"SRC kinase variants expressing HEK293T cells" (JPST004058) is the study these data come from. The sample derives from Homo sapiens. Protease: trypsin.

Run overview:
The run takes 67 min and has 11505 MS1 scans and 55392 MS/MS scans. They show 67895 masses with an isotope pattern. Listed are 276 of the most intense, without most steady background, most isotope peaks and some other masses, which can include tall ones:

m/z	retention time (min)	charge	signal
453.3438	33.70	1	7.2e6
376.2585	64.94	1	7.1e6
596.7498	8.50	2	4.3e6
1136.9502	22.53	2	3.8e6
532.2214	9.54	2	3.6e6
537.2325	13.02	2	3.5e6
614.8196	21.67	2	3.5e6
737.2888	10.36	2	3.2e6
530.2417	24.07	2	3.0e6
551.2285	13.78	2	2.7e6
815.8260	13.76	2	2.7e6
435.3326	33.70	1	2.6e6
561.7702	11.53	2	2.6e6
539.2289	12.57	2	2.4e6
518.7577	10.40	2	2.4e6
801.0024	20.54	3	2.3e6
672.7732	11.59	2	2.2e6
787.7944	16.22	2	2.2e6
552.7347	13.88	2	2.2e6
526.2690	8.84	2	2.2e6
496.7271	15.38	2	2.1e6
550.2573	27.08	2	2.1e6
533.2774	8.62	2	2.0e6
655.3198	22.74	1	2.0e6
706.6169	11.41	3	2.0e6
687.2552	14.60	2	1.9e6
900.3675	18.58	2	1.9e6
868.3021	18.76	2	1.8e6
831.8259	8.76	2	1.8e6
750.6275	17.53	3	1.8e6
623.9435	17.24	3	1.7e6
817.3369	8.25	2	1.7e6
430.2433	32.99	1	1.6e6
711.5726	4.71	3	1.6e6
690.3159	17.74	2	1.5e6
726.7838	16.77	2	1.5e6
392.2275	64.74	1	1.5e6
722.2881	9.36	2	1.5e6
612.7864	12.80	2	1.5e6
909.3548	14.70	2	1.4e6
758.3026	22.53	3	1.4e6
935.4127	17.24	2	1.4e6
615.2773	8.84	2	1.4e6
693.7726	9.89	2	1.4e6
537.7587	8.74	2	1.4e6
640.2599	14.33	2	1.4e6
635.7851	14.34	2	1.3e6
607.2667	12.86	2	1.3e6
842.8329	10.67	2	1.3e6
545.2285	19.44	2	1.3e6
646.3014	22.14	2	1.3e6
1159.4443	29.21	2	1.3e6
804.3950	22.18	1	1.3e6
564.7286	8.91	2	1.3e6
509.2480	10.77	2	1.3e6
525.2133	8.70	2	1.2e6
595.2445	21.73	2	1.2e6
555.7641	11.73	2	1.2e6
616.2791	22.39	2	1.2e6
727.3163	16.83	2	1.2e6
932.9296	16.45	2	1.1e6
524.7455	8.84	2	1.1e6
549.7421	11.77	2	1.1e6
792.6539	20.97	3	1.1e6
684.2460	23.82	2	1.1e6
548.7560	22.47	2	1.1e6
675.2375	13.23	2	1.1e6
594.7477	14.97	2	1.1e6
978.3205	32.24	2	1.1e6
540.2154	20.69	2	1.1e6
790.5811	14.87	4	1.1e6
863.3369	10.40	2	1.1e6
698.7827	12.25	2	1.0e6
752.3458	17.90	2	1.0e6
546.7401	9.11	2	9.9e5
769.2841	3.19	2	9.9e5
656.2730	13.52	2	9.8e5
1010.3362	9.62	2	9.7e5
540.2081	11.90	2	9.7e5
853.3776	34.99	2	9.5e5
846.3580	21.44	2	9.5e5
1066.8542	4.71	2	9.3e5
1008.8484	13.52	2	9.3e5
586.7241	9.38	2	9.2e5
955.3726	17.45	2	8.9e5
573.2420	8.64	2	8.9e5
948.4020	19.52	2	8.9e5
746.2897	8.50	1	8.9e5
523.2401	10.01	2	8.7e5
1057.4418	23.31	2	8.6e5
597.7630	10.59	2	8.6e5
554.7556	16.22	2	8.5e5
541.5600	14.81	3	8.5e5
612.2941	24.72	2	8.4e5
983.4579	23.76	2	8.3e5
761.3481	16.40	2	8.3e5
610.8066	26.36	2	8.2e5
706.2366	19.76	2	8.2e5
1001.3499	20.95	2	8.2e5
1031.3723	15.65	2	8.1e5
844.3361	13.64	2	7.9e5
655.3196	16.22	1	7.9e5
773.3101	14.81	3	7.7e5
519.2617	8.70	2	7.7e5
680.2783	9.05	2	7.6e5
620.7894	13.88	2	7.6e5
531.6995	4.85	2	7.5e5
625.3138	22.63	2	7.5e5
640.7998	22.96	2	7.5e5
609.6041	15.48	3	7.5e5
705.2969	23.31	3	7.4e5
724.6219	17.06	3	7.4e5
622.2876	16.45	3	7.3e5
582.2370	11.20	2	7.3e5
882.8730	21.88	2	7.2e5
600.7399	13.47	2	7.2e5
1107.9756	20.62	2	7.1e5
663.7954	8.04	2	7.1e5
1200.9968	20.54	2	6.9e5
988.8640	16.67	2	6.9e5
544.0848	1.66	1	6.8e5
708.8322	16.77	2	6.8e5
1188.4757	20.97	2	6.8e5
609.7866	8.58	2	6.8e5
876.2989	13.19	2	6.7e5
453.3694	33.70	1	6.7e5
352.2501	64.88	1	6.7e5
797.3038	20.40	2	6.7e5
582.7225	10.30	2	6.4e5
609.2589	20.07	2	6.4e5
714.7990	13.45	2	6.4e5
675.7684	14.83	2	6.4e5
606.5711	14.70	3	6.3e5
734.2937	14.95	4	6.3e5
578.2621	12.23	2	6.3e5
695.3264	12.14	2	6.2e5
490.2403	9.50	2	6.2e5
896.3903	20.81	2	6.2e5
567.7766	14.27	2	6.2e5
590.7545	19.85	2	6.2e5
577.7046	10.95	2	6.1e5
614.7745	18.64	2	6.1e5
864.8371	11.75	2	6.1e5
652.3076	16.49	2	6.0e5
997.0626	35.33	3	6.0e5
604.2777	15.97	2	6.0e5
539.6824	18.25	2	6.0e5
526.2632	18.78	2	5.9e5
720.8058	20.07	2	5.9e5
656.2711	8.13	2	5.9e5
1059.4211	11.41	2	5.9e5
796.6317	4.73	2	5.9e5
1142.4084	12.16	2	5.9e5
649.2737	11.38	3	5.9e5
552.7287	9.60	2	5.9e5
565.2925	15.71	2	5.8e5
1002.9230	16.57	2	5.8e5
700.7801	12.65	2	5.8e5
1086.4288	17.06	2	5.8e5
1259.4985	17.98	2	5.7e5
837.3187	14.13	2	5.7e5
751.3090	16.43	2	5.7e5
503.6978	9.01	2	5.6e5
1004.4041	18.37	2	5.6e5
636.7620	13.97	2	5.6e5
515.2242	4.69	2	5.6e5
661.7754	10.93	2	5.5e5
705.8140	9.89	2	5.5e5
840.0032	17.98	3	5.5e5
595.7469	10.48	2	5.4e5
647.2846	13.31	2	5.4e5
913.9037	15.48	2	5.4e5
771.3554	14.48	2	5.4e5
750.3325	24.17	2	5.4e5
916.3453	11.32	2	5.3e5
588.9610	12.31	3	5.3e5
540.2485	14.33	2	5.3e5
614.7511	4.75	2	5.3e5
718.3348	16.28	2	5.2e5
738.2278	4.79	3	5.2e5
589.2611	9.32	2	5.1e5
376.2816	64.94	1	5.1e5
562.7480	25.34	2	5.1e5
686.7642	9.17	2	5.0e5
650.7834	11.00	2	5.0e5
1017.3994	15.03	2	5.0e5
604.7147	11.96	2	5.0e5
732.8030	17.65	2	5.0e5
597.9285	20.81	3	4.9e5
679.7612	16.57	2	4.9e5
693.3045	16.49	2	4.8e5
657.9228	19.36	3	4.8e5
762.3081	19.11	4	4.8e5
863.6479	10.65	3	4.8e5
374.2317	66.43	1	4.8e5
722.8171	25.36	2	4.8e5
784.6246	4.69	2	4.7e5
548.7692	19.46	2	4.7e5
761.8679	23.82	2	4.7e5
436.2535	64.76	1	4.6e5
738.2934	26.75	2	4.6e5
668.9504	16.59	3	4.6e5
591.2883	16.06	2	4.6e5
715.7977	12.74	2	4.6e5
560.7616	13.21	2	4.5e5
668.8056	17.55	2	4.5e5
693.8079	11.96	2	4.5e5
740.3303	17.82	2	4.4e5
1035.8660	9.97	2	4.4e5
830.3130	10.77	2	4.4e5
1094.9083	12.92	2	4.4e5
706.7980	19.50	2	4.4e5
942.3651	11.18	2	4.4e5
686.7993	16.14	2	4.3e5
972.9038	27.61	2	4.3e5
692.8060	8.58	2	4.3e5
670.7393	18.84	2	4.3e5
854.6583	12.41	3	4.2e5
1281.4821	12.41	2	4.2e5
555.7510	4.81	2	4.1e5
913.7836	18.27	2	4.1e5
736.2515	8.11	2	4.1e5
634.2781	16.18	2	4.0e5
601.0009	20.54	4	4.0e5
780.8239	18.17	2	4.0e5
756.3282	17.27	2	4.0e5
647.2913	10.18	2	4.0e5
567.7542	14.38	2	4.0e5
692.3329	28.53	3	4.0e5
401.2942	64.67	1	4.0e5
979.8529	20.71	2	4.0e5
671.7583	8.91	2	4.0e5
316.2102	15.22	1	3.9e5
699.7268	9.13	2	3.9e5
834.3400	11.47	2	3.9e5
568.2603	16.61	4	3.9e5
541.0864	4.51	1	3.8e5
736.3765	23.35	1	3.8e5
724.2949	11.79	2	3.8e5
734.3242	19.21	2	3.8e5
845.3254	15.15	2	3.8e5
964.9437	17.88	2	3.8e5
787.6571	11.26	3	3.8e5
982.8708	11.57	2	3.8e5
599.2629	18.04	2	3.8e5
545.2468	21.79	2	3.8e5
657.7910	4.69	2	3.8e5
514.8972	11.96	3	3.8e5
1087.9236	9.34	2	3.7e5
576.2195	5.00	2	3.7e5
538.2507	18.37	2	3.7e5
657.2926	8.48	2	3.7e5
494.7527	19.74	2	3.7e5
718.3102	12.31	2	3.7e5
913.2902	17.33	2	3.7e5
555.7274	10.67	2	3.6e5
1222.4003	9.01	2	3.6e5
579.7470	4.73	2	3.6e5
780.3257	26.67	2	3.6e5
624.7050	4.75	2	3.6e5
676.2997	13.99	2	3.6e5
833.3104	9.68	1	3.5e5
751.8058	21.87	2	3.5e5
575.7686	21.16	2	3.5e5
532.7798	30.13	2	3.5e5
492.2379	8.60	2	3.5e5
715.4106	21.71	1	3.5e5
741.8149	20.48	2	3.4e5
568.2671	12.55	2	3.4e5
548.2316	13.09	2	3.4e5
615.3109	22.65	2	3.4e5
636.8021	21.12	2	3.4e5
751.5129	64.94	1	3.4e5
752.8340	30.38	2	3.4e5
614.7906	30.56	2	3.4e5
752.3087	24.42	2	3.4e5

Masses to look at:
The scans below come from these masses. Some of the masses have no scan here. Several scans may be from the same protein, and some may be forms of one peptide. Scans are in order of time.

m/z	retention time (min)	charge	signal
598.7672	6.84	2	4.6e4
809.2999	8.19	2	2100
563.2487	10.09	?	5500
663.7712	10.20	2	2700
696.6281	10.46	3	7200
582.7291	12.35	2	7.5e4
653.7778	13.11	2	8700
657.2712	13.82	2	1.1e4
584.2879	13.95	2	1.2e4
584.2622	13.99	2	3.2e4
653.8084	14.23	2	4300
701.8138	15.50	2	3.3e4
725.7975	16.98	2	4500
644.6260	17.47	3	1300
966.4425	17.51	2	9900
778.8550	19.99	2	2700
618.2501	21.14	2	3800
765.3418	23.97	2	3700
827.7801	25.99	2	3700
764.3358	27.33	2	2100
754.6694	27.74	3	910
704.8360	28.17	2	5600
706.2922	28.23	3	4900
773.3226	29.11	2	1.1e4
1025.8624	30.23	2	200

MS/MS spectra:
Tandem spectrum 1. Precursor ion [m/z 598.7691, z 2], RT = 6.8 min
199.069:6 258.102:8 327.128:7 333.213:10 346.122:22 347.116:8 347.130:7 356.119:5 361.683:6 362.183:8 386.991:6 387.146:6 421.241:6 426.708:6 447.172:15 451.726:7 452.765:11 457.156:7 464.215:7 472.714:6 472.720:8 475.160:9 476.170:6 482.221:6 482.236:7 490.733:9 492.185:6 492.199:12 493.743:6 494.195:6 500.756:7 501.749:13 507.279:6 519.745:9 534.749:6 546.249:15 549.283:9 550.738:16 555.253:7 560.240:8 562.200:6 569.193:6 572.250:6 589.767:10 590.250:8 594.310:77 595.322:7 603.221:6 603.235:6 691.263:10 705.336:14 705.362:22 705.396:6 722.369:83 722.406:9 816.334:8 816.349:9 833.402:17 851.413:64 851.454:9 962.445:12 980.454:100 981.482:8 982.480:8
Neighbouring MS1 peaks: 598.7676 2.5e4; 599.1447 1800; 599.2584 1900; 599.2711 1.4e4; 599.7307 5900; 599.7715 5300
Leading candidate: SEEEQSSSSVK
Probability: 0.99
Assigned peaks:
m/z 199.069: b2-H2O
m/z 333.213: y3
m/z 346.122: b3
m/z 361.683: y7 2+
m/z 457.156: b4-H2O
m/z 482.221: y9-NH3 2+
m/z 490.733: y9 2+
m/z 507.279: y5
m/z 546.249: y10-H2O 2+
m/z 555.253: y10 2+
m/z 589.767: prec-H2O 2+
m/z 590.250: prec-NH3 2+
m/z 594.310: y6
m/z 603.221: b5
m/z 705.336: y7-NH3
m/z 722.369: y7
m/z 833.402: y8-H2O
m/z 851.413: y8
m/z 962.445: y9-H2O
m/z 980.454: y9

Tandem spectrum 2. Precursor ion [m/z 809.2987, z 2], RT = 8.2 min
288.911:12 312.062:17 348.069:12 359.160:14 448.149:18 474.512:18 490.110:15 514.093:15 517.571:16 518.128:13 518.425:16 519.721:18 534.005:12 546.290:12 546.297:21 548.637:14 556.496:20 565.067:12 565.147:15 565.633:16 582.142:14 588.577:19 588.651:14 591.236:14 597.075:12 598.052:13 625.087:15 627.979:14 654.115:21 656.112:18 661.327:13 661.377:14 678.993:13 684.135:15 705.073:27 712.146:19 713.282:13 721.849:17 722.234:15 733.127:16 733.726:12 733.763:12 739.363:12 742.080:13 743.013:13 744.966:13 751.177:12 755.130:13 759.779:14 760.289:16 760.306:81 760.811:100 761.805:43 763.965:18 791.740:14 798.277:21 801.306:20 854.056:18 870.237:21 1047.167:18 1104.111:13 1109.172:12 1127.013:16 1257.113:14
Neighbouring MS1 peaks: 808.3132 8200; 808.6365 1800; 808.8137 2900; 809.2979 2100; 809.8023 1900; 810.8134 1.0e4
Leading candidate: [-17.0265]-QSSSEQC[+57.0215]S[+79.9663]DGEGRK
Probability: 0.45
Assigned peaks:
m/z 546.297: y5
m/z 661.327: y6
m/z 760.306: prec-H3PO4 2+
m/z 760.811: prec-H3PO4 2+ iso1

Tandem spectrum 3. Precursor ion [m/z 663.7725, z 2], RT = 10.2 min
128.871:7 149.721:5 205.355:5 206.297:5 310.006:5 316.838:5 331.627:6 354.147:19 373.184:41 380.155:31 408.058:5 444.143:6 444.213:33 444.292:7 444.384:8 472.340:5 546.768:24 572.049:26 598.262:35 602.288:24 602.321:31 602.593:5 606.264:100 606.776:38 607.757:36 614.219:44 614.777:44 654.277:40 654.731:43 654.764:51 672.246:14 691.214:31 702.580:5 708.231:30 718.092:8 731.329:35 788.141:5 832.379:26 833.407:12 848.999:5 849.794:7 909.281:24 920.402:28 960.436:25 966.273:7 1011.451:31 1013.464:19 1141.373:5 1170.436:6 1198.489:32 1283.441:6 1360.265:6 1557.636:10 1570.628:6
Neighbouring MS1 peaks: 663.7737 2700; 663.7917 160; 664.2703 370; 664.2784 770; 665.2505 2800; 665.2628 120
Leading candidate: QAS[+79.9663]QTESADGPR
Probability: 0.99
Assigned peaks:
m/z 444.213: y4
m/z 602.288: y6
m/z 614.777: prec-H3PO4 2+
m/z 654.764: prec-H2O 2+
m/z 731.329: y7
m/z 832.379: y8
m/z 960.436: y9

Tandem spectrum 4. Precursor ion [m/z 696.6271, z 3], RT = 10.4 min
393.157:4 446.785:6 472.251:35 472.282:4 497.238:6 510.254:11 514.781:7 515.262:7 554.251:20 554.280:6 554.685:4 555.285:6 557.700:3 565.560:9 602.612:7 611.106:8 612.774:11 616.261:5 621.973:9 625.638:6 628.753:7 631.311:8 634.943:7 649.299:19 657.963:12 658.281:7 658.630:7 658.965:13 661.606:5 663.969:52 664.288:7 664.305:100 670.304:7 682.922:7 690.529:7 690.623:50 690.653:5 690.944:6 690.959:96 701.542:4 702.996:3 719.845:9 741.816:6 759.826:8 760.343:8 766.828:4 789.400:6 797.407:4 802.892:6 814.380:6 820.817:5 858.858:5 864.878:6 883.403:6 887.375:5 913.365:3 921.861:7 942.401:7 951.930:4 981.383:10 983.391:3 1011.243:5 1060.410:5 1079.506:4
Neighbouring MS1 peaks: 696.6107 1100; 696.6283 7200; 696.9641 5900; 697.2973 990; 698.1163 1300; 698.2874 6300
Leading candidate: EGQGGAGRTS[+79.9663]PGGRTS[+79.9663]PEAR
Probability: 0.80
Next best: EGQGGAGRTS[+79.9663]PGGRT[+79.9663]SPEAR, 0.05
Assigned peaks (first sequence):
m/z 472.251: y4
m/z 554.251: y10 2+
m/z 663.969: prec-H3PO4 3+
m/z 664.305: prec-H3PO4 3+ iso1
m/z 690.623: prec-H2O 3+
m/z 690.959: prec-H2O 3+ iso1
m/z 759.826: b16-H3PO4 2+
m/z 814.380: b9
m/z 858.858: y16 2+
m/z 883.403: b10-H3PO4
m/z 887.375: y17 2+
m/z 921.861: b18 2+
m/z 942.401: y18-H2O 2+
m/z 981.383: b10

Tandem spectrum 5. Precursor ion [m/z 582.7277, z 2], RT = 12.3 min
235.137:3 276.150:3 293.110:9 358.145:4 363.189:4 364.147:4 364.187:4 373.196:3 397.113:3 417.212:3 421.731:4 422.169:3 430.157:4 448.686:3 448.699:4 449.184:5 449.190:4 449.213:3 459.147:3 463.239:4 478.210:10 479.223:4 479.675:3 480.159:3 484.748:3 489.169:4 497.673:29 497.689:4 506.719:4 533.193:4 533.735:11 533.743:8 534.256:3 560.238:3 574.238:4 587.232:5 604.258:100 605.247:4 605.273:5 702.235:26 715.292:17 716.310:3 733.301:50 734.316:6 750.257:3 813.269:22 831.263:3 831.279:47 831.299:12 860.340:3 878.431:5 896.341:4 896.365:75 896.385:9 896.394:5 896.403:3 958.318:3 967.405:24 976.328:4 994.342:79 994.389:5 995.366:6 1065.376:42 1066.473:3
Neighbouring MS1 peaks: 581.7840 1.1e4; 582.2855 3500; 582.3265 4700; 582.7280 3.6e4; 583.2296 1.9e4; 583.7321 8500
Leading candidate: VAYEGS[+79.9663]DSEK
Probability: 0.98
Assigned peaks:
m/z 363.189: y3
m/z 364.147: int. AYE
m/z 448.686: y8-H3PO4 2+
m/z 478.210: y4
m/z 497.673: y8 2+
m/z 533.193: y9 2+
m/z 533.735: prec-H3PO4 2+
m/z 604.258: y6-H3PO4
m/z 702.235: y6
m/z 733.301: y7-H3PO4
m/z 813.269: y7-H2O
m/z 831.279: y7
m/z 896.365: y8-H3PO4
m/z 967.405: y9-H3PO4
m/z 976.328: y8-H2O
m/z 994.342: y8
m/z 1065.376: y9

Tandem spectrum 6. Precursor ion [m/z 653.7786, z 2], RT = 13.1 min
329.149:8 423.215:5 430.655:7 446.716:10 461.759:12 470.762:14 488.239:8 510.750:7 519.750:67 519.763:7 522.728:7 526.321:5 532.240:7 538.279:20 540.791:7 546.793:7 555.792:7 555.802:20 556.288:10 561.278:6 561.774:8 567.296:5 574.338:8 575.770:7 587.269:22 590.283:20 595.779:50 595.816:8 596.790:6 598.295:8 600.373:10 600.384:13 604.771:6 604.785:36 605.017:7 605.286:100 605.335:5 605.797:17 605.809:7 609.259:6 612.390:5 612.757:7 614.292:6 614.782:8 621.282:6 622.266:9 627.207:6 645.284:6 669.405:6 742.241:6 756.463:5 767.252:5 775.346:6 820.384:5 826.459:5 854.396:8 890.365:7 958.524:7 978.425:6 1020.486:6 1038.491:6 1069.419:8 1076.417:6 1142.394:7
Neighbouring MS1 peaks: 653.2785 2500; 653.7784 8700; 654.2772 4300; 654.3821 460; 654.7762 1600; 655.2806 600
Leading candidate: ST[+79.9663]PSSS[+79.9663]PSLRK
Probability: 0.70
Next best: S[+79.9663]TPSSS[+79.9663]PSLRK, 0.10; ST[+79.9663]PSS[+79.9663]SPSLRK, 0.05
Assigned peaks (first sequence):
m/z 470.762: y9-H3PO4 2+
m/z 510.750: y9-H2O 2+
m/z 519.750: y9 2+
m/z 561.278: y10-H3PO4 2+
m/z 600.384: y5
m/z 604.785: prec-H3PO4 2+
m/z 669.405: y6-H3PO4
m/z 854.396: y7
m/z 1020.486: y9-H2O
m/z 1038.491: y9

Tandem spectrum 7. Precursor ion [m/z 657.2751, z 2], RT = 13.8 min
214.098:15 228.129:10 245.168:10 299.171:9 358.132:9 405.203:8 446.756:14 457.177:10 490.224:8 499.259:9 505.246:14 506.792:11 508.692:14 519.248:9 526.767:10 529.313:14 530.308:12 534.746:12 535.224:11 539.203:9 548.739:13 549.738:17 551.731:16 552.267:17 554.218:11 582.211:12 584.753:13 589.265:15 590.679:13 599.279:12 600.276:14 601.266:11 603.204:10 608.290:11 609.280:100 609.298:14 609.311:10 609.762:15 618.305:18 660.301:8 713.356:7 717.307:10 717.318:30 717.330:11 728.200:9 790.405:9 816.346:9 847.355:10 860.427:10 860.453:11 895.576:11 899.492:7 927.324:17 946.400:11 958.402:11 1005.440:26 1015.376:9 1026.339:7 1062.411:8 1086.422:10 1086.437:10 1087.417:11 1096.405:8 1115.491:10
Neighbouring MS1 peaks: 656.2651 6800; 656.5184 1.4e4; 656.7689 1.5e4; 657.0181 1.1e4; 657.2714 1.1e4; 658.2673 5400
Leading candidate: GAVAAEGAS[+79.9663]DTER
Probability: 0.85
Next best: GAVAAEGASDT[+79.9663]ER, 0.10
Assigned peaks (first sequence):
m/z 299.171: b4
m/z 405.203: y3
m/z 499.259: b6
m/z 589.265: y5-H3PO4
m/z 608.290: prec-H3PO4 2+
m/z 609.298: b8-H2O
m/z 660.301: y6-H3PO4
m/z 717.318: y7-H3PO4
m/z 927.324: y8-NH3
m/z 1015.376: y9
m/z 1086.422: y10
m/z 1087.417: y10 iso1

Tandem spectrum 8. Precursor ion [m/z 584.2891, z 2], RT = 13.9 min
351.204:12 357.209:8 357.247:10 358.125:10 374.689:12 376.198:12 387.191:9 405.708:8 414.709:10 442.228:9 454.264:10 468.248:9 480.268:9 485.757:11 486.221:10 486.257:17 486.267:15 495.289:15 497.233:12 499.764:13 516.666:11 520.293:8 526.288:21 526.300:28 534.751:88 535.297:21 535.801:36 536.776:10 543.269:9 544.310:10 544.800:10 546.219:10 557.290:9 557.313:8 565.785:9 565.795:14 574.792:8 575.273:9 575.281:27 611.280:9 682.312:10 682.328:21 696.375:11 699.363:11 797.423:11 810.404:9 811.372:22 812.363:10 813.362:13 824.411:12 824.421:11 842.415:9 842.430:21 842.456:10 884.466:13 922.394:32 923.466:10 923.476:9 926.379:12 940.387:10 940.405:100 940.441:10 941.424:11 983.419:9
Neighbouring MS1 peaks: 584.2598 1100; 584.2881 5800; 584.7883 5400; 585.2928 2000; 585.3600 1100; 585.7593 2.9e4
Leading candidate: VKEEASS[+79.9663]PLK
Probability: 0.65
Next best: VKEEAS[+79.9663]SPLK, 0.30
Assigned peaks (first sequence):
m/z 357.209: b3
m/z 357.247: y3
m/z 405.708: b8-H3PO4 2+
m/z 468.248: b4-H2O
m/z 485.757: y9-H3PO4 2+
m/z 486.257: b4
m/z 534.751: y9 2+
m/z 535.297: prec-H3PO4 2+
m/z 557.290: b5
m/z 575.281: prec-H2O 2+
m/z 611.280: y5
m/z 682.312: y6
m/z 810.404: b8-H3PO4
m/z 811.372: y7
m/z 842.430: y8-H3PO4
m/z 922.394: y8-H2O
m/z 923.476: b9-H3PO4
m/z 940.405: y8

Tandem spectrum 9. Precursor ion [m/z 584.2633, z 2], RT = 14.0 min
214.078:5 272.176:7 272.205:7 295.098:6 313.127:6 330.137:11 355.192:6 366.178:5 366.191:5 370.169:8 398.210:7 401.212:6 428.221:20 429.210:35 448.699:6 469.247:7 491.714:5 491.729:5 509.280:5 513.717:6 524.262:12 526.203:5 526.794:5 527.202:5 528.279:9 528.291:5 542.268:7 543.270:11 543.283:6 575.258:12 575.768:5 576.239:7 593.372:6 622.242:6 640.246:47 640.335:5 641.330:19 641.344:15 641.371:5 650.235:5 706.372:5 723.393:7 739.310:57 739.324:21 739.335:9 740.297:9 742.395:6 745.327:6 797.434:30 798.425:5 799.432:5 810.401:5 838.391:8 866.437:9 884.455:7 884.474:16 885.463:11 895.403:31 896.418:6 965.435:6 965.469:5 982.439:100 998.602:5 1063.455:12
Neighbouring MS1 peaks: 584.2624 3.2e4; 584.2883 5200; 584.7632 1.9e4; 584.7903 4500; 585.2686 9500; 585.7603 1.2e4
Leading candidate: NASGVVNSS[+79.9663]PR
Probability: 0.85
Next best: NASGVVNS[+79.9663]SPR, 0.10
Assigned peaks (first sequence):
m/z 272.176: y2
m/z 330.137: b4
m/z 401.212: a5
m/z 428.221: y4-H3PO4
m/z 429.210: b5
m/z 491.714: y9 2+
m/z 526.203: y4
m/z 528.279: b6
m/z 542.268: y5-H3PO4
m/z 575.258: prec-H2O 2+
m/z 622.242: y5-H2O
m/z 640.246: y5
m/z 641.330: y6-H3PO4
m/z 739.310: y6
m/z 797.434: y8-H3PO4
m/z 838.391: y7
m/z 884.455: y9-H3PO4
m/z 895.403: y8
m/z 982.439: y9

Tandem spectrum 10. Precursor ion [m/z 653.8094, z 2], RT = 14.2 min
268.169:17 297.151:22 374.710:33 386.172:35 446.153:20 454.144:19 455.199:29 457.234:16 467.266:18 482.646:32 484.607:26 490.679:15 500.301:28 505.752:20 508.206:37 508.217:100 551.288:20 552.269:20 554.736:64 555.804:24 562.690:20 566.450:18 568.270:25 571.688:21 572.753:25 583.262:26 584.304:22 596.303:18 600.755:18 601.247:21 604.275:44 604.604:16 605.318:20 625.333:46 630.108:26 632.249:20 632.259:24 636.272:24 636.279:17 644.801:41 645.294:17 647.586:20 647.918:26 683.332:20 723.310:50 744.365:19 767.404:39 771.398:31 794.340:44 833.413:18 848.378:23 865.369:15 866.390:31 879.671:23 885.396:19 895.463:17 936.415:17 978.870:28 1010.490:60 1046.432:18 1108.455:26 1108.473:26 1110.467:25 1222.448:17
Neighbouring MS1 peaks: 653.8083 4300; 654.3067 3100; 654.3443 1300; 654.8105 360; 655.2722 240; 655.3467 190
Leading candidate: VVN[+0.9840]GAAASQPPS[+79.9663]K
Probability: 0.90
Assigned peaks:
m/z 505.752: y11-H3PO4 2+
m/z 508.217: y4
m/z 554.736: y11 2+
m/z 584.304: b7
m/z 604.275: y12 2+
m/z 625.333: y6-H3PO4
m/z 636.272: y5
m/z 644.801: prec-H2O 2+
m/z 645.294: prec-NH3 2+
m/z 723.310: y6
m/z 767.404: y8-H3PO4
m/z 794.340: y7
m/z 865.369: y8
m/z 895.463: y10-H3PO4
m/z 936.415: y9
m/z 1010.490: y11-H3PO4
m/z 1108.473: y11

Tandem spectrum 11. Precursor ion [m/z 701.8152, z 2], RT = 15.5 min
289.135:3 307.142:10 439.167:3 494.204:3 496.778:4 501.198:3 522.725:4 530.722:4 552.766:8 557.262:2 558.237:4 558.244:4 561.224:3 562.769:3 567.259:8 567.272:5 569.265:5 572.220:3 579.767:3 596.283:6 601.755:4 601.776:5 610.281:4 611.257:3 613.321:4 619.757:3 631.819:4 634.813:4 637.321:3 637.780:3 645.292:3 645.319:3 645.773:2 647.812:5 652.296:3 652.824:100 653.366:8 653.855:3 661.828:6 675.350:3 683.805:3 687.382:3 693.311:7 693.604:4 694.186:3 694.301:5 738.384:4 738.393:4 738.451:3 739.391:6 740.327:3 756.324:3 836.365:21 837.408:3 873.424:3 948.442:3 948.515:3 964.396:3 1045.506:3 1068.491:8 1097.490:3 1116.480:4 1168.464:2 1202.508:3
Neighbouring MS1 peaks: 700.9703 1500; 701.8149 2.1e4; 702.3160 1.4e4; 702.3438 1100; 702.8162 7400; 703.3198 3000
Leading candidate: LSSAGPRS[+79.9663]PYC[+57.0215]K
Probability: 0.98
Assigned peaks:
m/z 289.135: y2-H2O
m/z 307.142: y2
m/z 494.204: y7 2+
m/z 522.725: y8 2+
m/z 552.766: y10-H3PO4 2+
m/z 558.237: y9 2+
m/z 567.259: y4
m/z 579.767: b11-H3PO4 2+
m/z 596.283: y11-H3PO4 2+
m/z 601.755: y10 2+
m/z 619.757: b11-H2O 2+
m/z 652.824: prec-H3PO4 2+
m/z 693.311: prec-NH3 2+
m/z 738.393: b8-H3PO4
m/z 836.365: b8
m/z 1202.508: y10

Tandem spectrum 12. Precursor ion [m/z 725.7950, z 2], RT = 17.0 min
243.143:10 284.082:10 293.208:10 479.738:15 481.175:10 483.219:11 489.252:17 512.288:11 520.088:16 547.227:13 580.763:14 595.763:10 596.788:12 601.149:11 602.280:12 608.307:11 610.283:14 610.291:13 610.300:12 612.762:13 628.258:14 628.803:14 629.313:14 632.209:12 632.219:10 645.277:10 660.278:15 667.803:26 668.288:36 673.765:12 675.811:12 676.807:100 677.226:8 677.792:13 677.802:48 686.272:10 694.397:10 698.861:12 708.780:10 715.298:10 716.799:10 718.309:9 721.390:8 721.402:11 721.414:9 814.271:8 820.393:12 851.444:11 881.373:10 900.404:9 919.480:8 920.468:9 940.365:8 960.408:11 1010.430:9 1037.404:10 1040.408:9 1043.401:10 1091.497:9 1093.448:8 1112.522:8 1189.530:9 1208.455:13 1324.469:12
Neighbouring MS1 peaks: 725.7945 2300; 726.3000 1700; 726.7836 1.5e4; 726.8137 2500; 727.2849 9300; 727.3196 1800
Leading candidate: NKPGPNIES[+79.9663]GNED
Probability: 0.75
Assigned peaks:
m/z 243.143: b2
m/z 601.149: y5
m/z 608.307: b6
m/z 610.291: b12-H3PO4 2+
m/z 632.219: y6-H3PO4
m/z 676.807: prec-H3PO4 2+
m/z 716.799: prec-H2O 2+
m/z 721.402: b7
m/z 919.480: b9-H3PO4
m/z 1208.455: y11

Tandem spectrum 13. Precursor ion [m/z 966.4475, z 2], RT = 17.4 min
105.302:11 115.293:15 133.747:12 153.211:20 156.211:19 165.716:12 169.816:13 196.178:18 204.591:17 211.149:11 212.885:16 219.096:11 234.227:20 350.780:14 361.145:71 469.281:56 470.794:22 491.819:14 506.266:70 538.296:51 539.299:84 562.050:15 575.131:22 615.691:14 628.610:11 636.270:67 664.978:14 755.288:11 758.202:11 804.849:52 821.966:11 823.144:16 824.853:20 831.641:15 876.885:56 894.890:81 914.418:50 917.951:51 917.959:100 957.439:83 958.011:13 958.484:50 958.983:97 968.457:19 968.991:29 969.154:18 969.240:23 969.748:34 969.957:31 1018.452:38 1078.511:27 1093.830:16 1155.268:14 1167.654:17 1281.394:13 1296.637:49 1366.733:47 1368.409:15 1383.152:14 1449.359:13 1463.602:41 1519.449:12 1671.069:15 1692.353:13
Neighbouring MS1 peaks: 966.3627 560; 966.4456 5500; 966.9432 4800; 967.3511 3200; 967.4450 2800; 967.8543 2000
Leading candidate: SPVGKS[+79.9663]PPSTGSTYGSSQK
Probability: 0.85
Assigned peaks:
m/z 469.281: b5
m/z 506.266: y5
m/z 538.296: b6-H3PO4
m/z 636.270: b6
m/z 824.853: y16 2+
m/z 914.418: y9
m/z 957.439: prec-H2O 2+
m/z 1018.452: b10
m/z 1463.602: y14

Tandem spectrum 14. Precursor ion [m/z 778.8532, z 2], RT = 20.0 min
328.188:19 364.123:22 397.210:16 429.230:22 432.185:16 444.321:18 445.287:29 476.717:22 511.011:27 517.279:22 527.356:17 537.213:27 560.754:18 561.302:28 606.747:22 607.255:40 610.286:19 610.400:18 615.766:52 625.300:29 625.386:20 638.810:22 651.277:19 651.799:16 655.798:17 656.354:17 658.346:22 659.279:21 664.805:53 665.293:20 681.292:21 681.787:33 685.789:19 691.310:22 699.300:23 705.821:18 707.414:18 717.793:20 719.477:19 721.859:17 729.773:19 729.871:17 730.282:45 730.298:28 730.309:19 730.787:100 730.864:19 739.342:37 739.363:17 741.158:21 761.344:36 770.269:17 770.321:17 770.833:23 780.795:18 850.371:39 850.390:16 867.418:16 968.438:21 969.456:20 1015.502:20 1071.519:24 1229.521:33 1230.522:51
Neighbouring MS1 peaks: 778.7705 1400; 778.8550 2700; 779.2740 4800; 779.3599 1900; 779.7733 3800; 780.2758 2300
Leading candidate: EVVC[+57.0215]TTQNT[+79.9663]PTVK
Probability: 0.60
Next best: EVVC[+57.0215]TTQNTPT[+79.9663]VK, 0.30
Assigned peaks (first sequence):
m/z 328.188: b3
m/z 606.747: y10-NH3 2+
m/z 625.300: y5
m/z 655.798: y11-H2O 2+
m/z 664.805: y11 2+
m/z 705.821: y12-NH3 2+
m/z 729.871: prec-H3PO4 2+
m/z 739.342: y6
m/z 850.371: y7-NH3
m/z 968.438: y8
m/z 1229.521: y10

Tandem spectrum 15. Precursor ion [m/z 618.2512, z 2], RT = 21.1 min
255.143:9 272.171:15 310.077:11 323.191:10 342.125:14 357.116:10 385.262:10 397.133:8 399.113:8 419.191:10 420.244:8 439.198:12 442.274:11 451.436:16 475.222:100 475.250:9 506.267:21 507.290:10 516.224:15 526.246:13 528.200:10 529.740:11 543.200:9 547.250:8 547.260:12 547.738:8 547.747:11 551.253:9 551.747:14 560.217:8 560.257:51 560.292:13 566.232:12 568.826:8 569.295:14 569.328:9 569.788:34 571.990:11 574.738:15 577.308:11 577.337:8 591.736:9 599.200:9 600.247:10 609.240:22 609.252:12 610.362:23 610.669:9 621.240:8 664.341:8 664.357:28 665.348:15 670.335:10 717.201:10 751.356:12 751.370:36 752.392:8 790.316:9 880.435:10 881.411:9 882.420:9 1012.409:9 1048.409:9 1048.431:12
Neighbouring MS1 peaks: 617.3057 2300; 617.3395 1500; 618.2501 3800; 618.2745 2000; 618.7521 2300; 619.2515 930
Leading candidate: STS[+79.9663]ESSASFPR
Probability: 0.70
Next best: ST[+79.9663]SESSASFPR, 0.15; S[+79.9663]TSESSASFPR, 0.15
Assigned peaks (first sequence):
m/z 255.143: y2-NH3
m/z 272.171: y2
m/z 475.222: y9-H3PO4 2+
m/z 506.267: y4
m/z 574.738: y10 2+
m/z 577.308: y5
m/z 609.240: prec-H2O 2+
m/z 664.341: y6
m/z 751.370: y7

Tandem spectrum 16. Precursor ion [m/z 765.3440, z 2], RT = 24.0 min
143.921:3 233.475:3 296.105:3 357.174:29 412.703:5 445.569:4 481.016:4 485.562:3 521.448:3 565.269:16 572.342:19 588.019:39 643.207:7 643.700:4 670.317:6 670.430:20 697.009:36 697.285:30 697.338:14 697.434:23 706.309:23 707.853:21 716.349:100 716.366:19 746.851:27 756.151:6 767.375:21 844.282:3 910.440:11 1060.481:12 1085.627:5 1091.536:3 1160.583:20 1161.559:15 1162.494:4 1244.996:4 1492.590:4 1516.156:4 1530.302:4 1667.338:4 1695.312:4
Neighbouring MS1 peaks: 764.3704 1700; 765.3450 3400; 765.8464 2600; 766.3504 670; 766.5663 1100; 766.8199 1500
Leading candidate: DRPVS[+79.9663]QPSLVGS[+79.9663]K
Probability: 0.90
Assigned peaks:
m/z 296.105: y2-H2O
m/z 565.269: y5-H2O
m/z 572.342: y6-H3PO4
m/z 670.317: y6
m/z 716.349: prec-H3PO4 2+
m/z 767.375: y7
m/z 1060.481: b9
m/z 1160.583: y11-H3PO4

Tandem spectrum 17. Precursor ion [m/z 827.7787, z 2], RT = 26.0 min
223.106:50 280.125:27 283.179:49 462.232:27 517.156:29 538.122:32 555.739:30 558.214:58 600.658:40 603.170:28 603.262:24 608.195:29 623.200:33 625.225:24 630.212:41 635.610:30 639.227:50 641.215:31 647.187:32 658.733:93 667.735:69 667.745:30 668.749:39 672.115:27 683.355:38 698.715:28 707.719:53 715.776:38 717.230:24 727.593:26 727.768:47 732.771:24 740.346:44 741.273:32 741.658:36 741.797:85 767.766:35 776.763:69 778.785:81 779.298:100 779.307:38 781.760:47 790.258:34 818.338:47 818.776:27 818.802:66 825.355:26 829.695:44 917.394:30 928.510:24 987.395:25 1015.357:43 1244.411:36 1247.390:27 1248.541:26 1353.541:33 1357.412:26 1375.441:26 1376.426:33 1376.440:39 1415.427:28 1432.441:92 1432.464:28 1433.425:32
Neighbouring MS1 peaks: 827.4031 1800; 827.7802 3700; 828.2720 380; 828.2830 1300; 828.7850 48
Leading candidate: KEESEES[+79.9663]DDDMGFG
Probability: 0.55
Next best: KEES[+79.9663]EESDDDMGFG, 0.05
Assigned peaks (first sequence):
m/z 223.106: y2
m/z 280.125: y3
m/z 603.262: b5
m/z 639.227: b11-H3PO4 2+
m/z 641.215: y6
m/z 667.735: b12-H3PO4 2+
m/z 707.719: b12-H2O 2+
m/z 741.273: b13-H3PO4 2+
m/z 778.785: prec-H3PO4 2+
m/z 781.760: b13-NH3 2+
m/z 790.258: b13 2+
m/z 818.776: prec-H2O 2+
m/z 1357.412: b11-H2O
m/z 1375.441: b11
m/z 1376.440: b11 iso1
m/z 1415.427: b12-NH3
m/z 1432.441: b12

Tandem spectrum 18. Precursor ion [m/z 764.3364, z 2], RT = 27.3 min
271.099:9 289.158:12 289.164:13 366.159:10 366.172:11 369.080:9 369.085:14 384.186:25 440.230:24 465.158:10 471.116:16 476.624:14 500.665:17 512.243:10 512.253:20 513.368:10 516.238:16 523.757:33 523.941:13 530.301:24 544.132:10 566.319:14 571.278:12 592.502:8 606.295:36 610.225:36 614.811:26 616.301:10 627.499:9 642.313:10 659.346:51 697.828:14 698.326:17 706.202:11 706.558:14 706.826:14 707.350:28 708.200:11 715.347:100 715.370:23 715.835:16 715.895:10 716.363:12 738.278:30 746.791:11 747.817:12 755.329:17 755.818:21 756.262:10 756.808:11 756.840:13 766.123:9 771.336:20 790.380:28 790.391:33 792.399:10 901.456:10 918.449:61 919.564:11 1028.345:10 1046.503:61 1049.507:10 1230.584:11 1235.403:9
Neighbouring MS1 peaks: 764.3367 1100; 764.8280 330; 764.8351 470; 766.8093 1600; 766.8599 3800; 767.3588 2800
Leading candidate: SNS[+79.9663]IQQMEQLNR
Probability: 0.75
Next best: S[+79.9663]NSIQQMEQLNR, 0.25
Assigned peaks (first sequence):
m/z 271.099: b3-H3PO4
m/z 289.164: y2
m/z 369.080: b3
m/z 384.186: b4-H3PO4
m/z 512.243: b5-H3PO4
m/z 523.757: y8 2+
m/z 530.301: y4
m/z 610.225: b5
m/z 614.811: y10-H3PO4 2+
m/z 642.313: y5-NH3
m/z 659.346: y5
m/z 715.347: prec-H3PO4 2+
m/z 738.278: b6
m/z 755.329: prec-H2O 2+
m/z 755.818: prec-NH3 2+
m/z 771.336: b7-H3PO4
m/z 790.391: y6
m/z 918.449: y7
m/z 1046.503: y8

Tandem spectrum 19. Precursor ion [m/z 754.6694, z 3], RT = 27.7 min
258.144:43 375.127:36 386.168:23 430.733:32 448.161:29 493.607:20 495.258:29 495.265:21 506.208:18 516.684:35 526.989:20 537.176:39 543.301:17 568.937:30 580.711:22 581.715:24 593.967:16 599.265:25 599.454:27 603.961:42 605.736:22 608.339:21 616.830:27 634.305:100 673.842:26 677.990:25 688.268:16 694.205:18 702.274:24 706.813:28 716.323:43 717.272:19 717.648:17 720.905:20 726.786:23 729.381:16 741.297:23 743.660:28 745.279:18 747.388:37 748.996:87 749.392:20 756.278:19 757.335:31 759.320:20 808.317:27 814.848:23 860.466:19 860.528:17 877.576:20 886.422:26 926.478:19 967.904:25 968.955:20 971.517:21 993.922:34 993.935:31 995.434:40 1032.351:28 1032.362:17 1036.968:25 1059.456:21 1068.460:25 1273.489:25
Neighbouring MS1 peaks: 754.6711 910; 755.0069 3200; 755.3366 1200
Leading candidate: C[+57.0215]KS[+79.9663]FKWY[+79.9663]LENVFPDLR
Probability: 0.45
Assigned peaks:
m/z 430.733: y7 2+
m/z 495.258: y8 2+
m/z 580.711: b7 2+
m/z 729.381: y6-NH3
m/z 748.996: prec-NH3 3+
m/z 757.335: y11-H2O 2+
m/z 808.317: b11 2+
m/z 860.466: y7
m/z 995.434: b15-H3PO4 2+
m/z 1273.489: b8

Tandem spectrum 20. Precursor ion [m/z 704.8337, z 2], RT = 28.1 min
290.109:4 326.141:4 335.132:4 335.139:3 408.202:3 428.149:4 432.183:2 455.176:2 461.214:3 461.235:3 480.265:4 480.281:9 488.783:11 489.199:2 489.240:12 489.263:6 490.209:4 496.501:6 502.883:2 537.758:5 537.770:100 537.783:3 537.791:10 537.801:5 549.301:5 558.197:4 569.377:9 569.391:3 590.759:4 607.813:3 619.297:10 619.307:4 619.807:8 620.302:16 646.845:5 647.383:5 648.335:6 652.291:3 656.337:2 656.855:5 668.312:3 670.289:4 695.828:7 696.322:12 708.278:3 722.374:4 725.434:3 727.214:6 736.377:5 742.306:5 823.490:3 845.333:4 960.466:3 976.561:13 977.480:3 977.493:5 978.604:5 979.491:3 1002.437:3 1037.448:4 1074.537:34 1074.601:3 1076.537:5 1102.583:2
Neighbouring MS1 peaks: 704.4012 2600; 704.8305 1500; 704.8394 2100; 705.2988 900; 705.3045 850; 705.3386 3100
Leading candidate: GNYPGPSS[+79.9663]PVVVR
Probability: 0.95
Assigned peaks:
m/z 335.132: b3
m/z 432.183: b4
m/z 488.783: y10-H3PO4 2+
m/z 489.240: y9 2+
m/z 537.770: y10 2+
m/z 569.377: y5
m/z 619.307: y11 2+
m/z 695.828: prec-H2O 2+
m/z 696.322: prec-NH3 2+
m/z 725.434: y7-H3PO4
m/z 736.377: y6
m/z 742.306: b8-H3PO4
m/z 960.466: y9-NH3
m/z 976.561: y10-H3PO4
m/z 977.480: y9
m/z 1074.537: y10

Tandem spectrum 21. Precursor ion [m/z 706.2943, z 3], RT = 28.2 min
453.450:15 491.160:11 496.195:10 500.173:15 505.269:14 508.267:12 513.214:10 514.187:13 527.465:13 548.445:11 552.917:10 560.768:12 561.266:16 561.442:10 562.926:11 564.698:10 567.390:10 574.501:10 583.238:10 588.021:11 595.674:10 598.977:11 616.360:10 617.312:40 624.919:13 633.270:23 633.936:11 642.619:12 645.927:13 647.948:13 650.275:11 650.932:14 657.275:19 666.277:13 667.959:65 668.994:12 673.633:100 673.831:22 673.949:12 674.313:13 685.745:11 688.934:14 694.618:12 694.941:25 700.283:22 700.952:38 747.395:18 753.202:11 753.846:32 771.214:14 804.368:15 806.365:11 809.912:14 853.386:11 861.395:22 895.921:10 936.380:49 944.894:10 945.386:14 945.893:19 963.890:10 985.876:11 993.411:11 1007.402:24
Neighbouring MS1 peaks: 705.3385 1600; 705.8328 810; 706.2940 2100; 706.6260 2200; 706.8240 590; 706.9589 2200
Leading candidate: NNS[+79.9663]NTC[+57.0215]NIENELEDSRK
Probability: 0.99
Assigned peaks:
m/z 505.269: y4
m/z 513.214: b5-H3PO4
m/z 673.633: prec-H3PO4 3+
m/z 673.831: y11 2+
m/z 700.283: prec-H2O 3+
m/z 747.395: y6
m/z 753.202: b6-H2O
m/z 753.846: y12 2+
m/z 771.214: b6
m/z 804.368: y13 2+
m/z 861.395: y14 2+
m/z 936.380: y15-NH3 2+
m/z 944.894: y15 2+
m/z 985.876: b16 2+
m/z 993.411: y16-NH3 2+

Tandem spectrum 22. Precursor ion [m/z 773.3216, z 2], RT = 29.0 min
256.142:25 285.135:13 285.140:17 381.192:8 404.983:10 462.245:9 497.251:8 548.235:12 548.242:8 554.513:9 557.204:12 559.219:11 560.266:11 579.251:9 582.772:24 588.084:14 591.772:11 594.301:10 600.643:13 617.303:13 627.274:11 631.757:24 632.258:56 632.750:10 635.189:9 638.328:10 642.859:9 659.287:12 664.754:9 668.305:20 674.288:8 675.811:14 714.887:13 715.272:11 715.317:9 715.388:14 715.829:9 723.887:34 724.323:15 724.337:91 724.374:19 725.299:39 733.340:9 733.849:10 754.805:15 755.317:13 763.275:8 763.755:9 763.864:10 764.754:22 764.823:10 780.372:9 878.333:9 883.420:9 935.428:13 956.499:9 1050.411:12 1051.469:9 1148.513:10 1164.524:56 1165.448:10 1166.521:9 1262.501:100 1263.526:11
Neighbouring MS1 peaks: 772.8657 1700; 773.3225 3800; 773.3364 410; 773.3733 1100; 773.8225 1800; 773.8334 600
Leading candidate: PWPDATYGTGSAS[+79.9663]R
Probability: 0.60
Next best: PWPDATYGTGS[+79.9663]ASR, 0.35
Assigned peaks (first sequence):
m/z 256.142: a2
m/z 381.192: b3
m/z 548.235: int. PDATY
m/z 557.204: y5
m/z 582.772: y12-H3PO4 2+
m/z 617.303: y7-H3PO4
m/z 631.757: y12 2+
m/z 668.305: b6
m/z 675.811: y13-H3PO4 2+
m/z 715.272: y7
m/z 724.337: prec-H3PO4 2+
m/z 764.823: prec-NH3 2+
m/z 780.372: y8-H3PO4
m/z 878.333: y8
m/z 1050.411: y10
m/z 1164.524: y12-H3PO4
m/z 1165.448: y11
m/z 1262.501: y12

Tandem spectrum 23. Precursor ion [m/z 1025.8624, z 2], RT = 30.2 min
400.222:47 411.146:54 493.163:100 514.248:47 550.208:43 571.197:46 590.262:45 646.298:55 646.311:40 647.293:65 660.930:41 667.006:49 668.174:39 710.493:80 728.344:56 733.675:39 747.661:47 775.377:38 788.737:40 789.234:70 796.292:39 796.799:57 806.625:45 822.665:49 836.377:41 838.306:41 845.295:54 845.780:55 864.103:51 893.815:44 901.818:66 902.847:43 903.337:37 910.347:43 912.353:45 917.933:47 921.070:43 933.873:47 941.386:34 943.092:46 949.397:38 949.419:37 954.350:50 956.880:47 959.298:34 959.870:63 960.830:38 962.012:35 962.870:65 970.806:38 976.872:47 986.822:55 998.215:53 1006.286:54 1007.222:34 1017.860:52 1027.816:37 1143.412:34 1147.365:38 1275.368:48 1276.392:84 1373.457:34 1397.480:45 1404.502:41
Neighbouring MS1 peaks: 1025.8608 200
Leading candidate: M[+15.9949]ESEGGADDS[+79.9663]AEEGDLLDD
Probability: 0.65
Assigned peaks:
m/z 493.163: b4
m/z 590.262: y5
m/z 647.293: y6
m/z 976.872: prec-H3PO4 2+
m/z 1143.412: y10
m/z 1275.368: b12
m/z 1373.457: y12

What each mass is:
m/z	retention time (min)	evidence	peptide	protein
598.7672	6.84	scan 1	SEEEQSSSSVK	HNRNPC
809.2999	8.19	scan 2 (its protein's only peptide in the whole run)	[-17.0265]-QSSSEQC[+57.0215]S[+79.9663]DGEGRK (only a guess)	TBC1D4, if the peptide is right (rests on one peptide)
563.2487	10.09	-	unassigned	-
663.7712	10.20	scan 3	QAS[+79.9663]QTESADGPR	SZT2
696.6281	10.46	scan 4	EGQGGAGRTS[+79.9663]PGGRTS[+79.9663]PEAR (site uncertain)	BICD2
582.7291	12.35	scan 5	VAYEGS[+79.9663]DSEK	NTHL1
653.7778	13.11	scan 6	ST[+79.9663]PSSS[+79.9663]PSLRK (site uncertain)	GRAMD1A
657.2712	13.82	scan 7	GAVAAEGAS[+79.9663]DTER (site uncertain)	PHRF1
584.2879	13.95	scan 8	VKEEASS[+79.9663]PLK (site uncertain)	RERE
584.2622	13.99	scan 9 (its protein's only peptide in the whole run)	NASGVVNSS[+79.9663]PR (site uncertain)	MACO1 (rests on one peptide)
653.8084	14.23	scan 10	VVN[+0.9840]GAAASQPPS[+79.9663]K	SF3B1
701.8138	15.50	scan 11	LSSAGPRS[+79.9663]PYC[+57.0215]K	ATAD2
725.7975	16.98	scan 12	NKPGPNIES[+79.9663]GNED (uncertain)	EIF5B, if the peptide is right
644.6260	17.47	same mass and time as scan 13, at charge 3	SPVGKS[+79.9663]PPSTGSTYGSSQK	THRAP3
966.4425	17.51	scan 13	SPVGKS[+79.9663]PPSTGSTYGSSQK	THRAP3
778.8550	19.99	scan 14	EVVC[+57.0215]TTQNT[+79.9663]PTVK (site uncertain)	BLM
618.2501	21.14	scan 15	STS[+79.9663]ESSASFPR (site uncertain)	SZT2
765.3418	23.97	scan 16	DRPVS[+79.9663]QPSLVGS[+79.9663]K	WNK1
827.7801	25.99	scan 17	KEESEES[+79.9663]DDDMGFG (uncertain)	RPLP2 (or a close relative), if the peptide is right
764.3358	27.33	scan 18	SNS[+79.9663]IQQMEQLNR (site uncertain)	HECW2
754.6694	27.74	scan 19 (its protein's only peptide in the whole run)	C[+57.0215]KS[+79.9663]FKWY[+79.9663]LENVFPDLR (only a guess)	GALNT5, if the peptide is right (rests on one peptide)
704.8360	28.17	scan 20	GNYPGPSS[+79.9663]PVVVR	MYO9A
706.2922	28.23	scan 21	NNS[+79.9663]NTC[+57.0215]NIENELEDSRK	ATAD2
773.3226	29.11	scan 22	PWPDATYGTGSAS[+79.9663]R (site uncertain)	THRAP3
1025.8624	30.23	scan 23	M[+15.9949]ESEGGADDS[+79.9663]AEEGDLLDD (uncertain)	HNRNPC, if the peptide is right

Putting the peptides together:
- Scans 3 and 15: 2 peptides of KICSTOR complex protein SZT2 (SZT2, Q5T011). These scans cover residues 1223-1234 and 1640-1650 of its 3432 residues.
- Scans 11 and 21: 2 peptides of ATPase family AAA domain-containing protein 2 (ATAD2, Q6PL18). These scans cover residues 335-346 and 1241-1257 of its 1390 residues.
- Scans 13 and 22: 2 peptides of Thyroid hormone receptor-associated protein 3 (THRAP3, Q9Y2W1). These scans cover residues 222-235 and 315-333 of its 955 residues.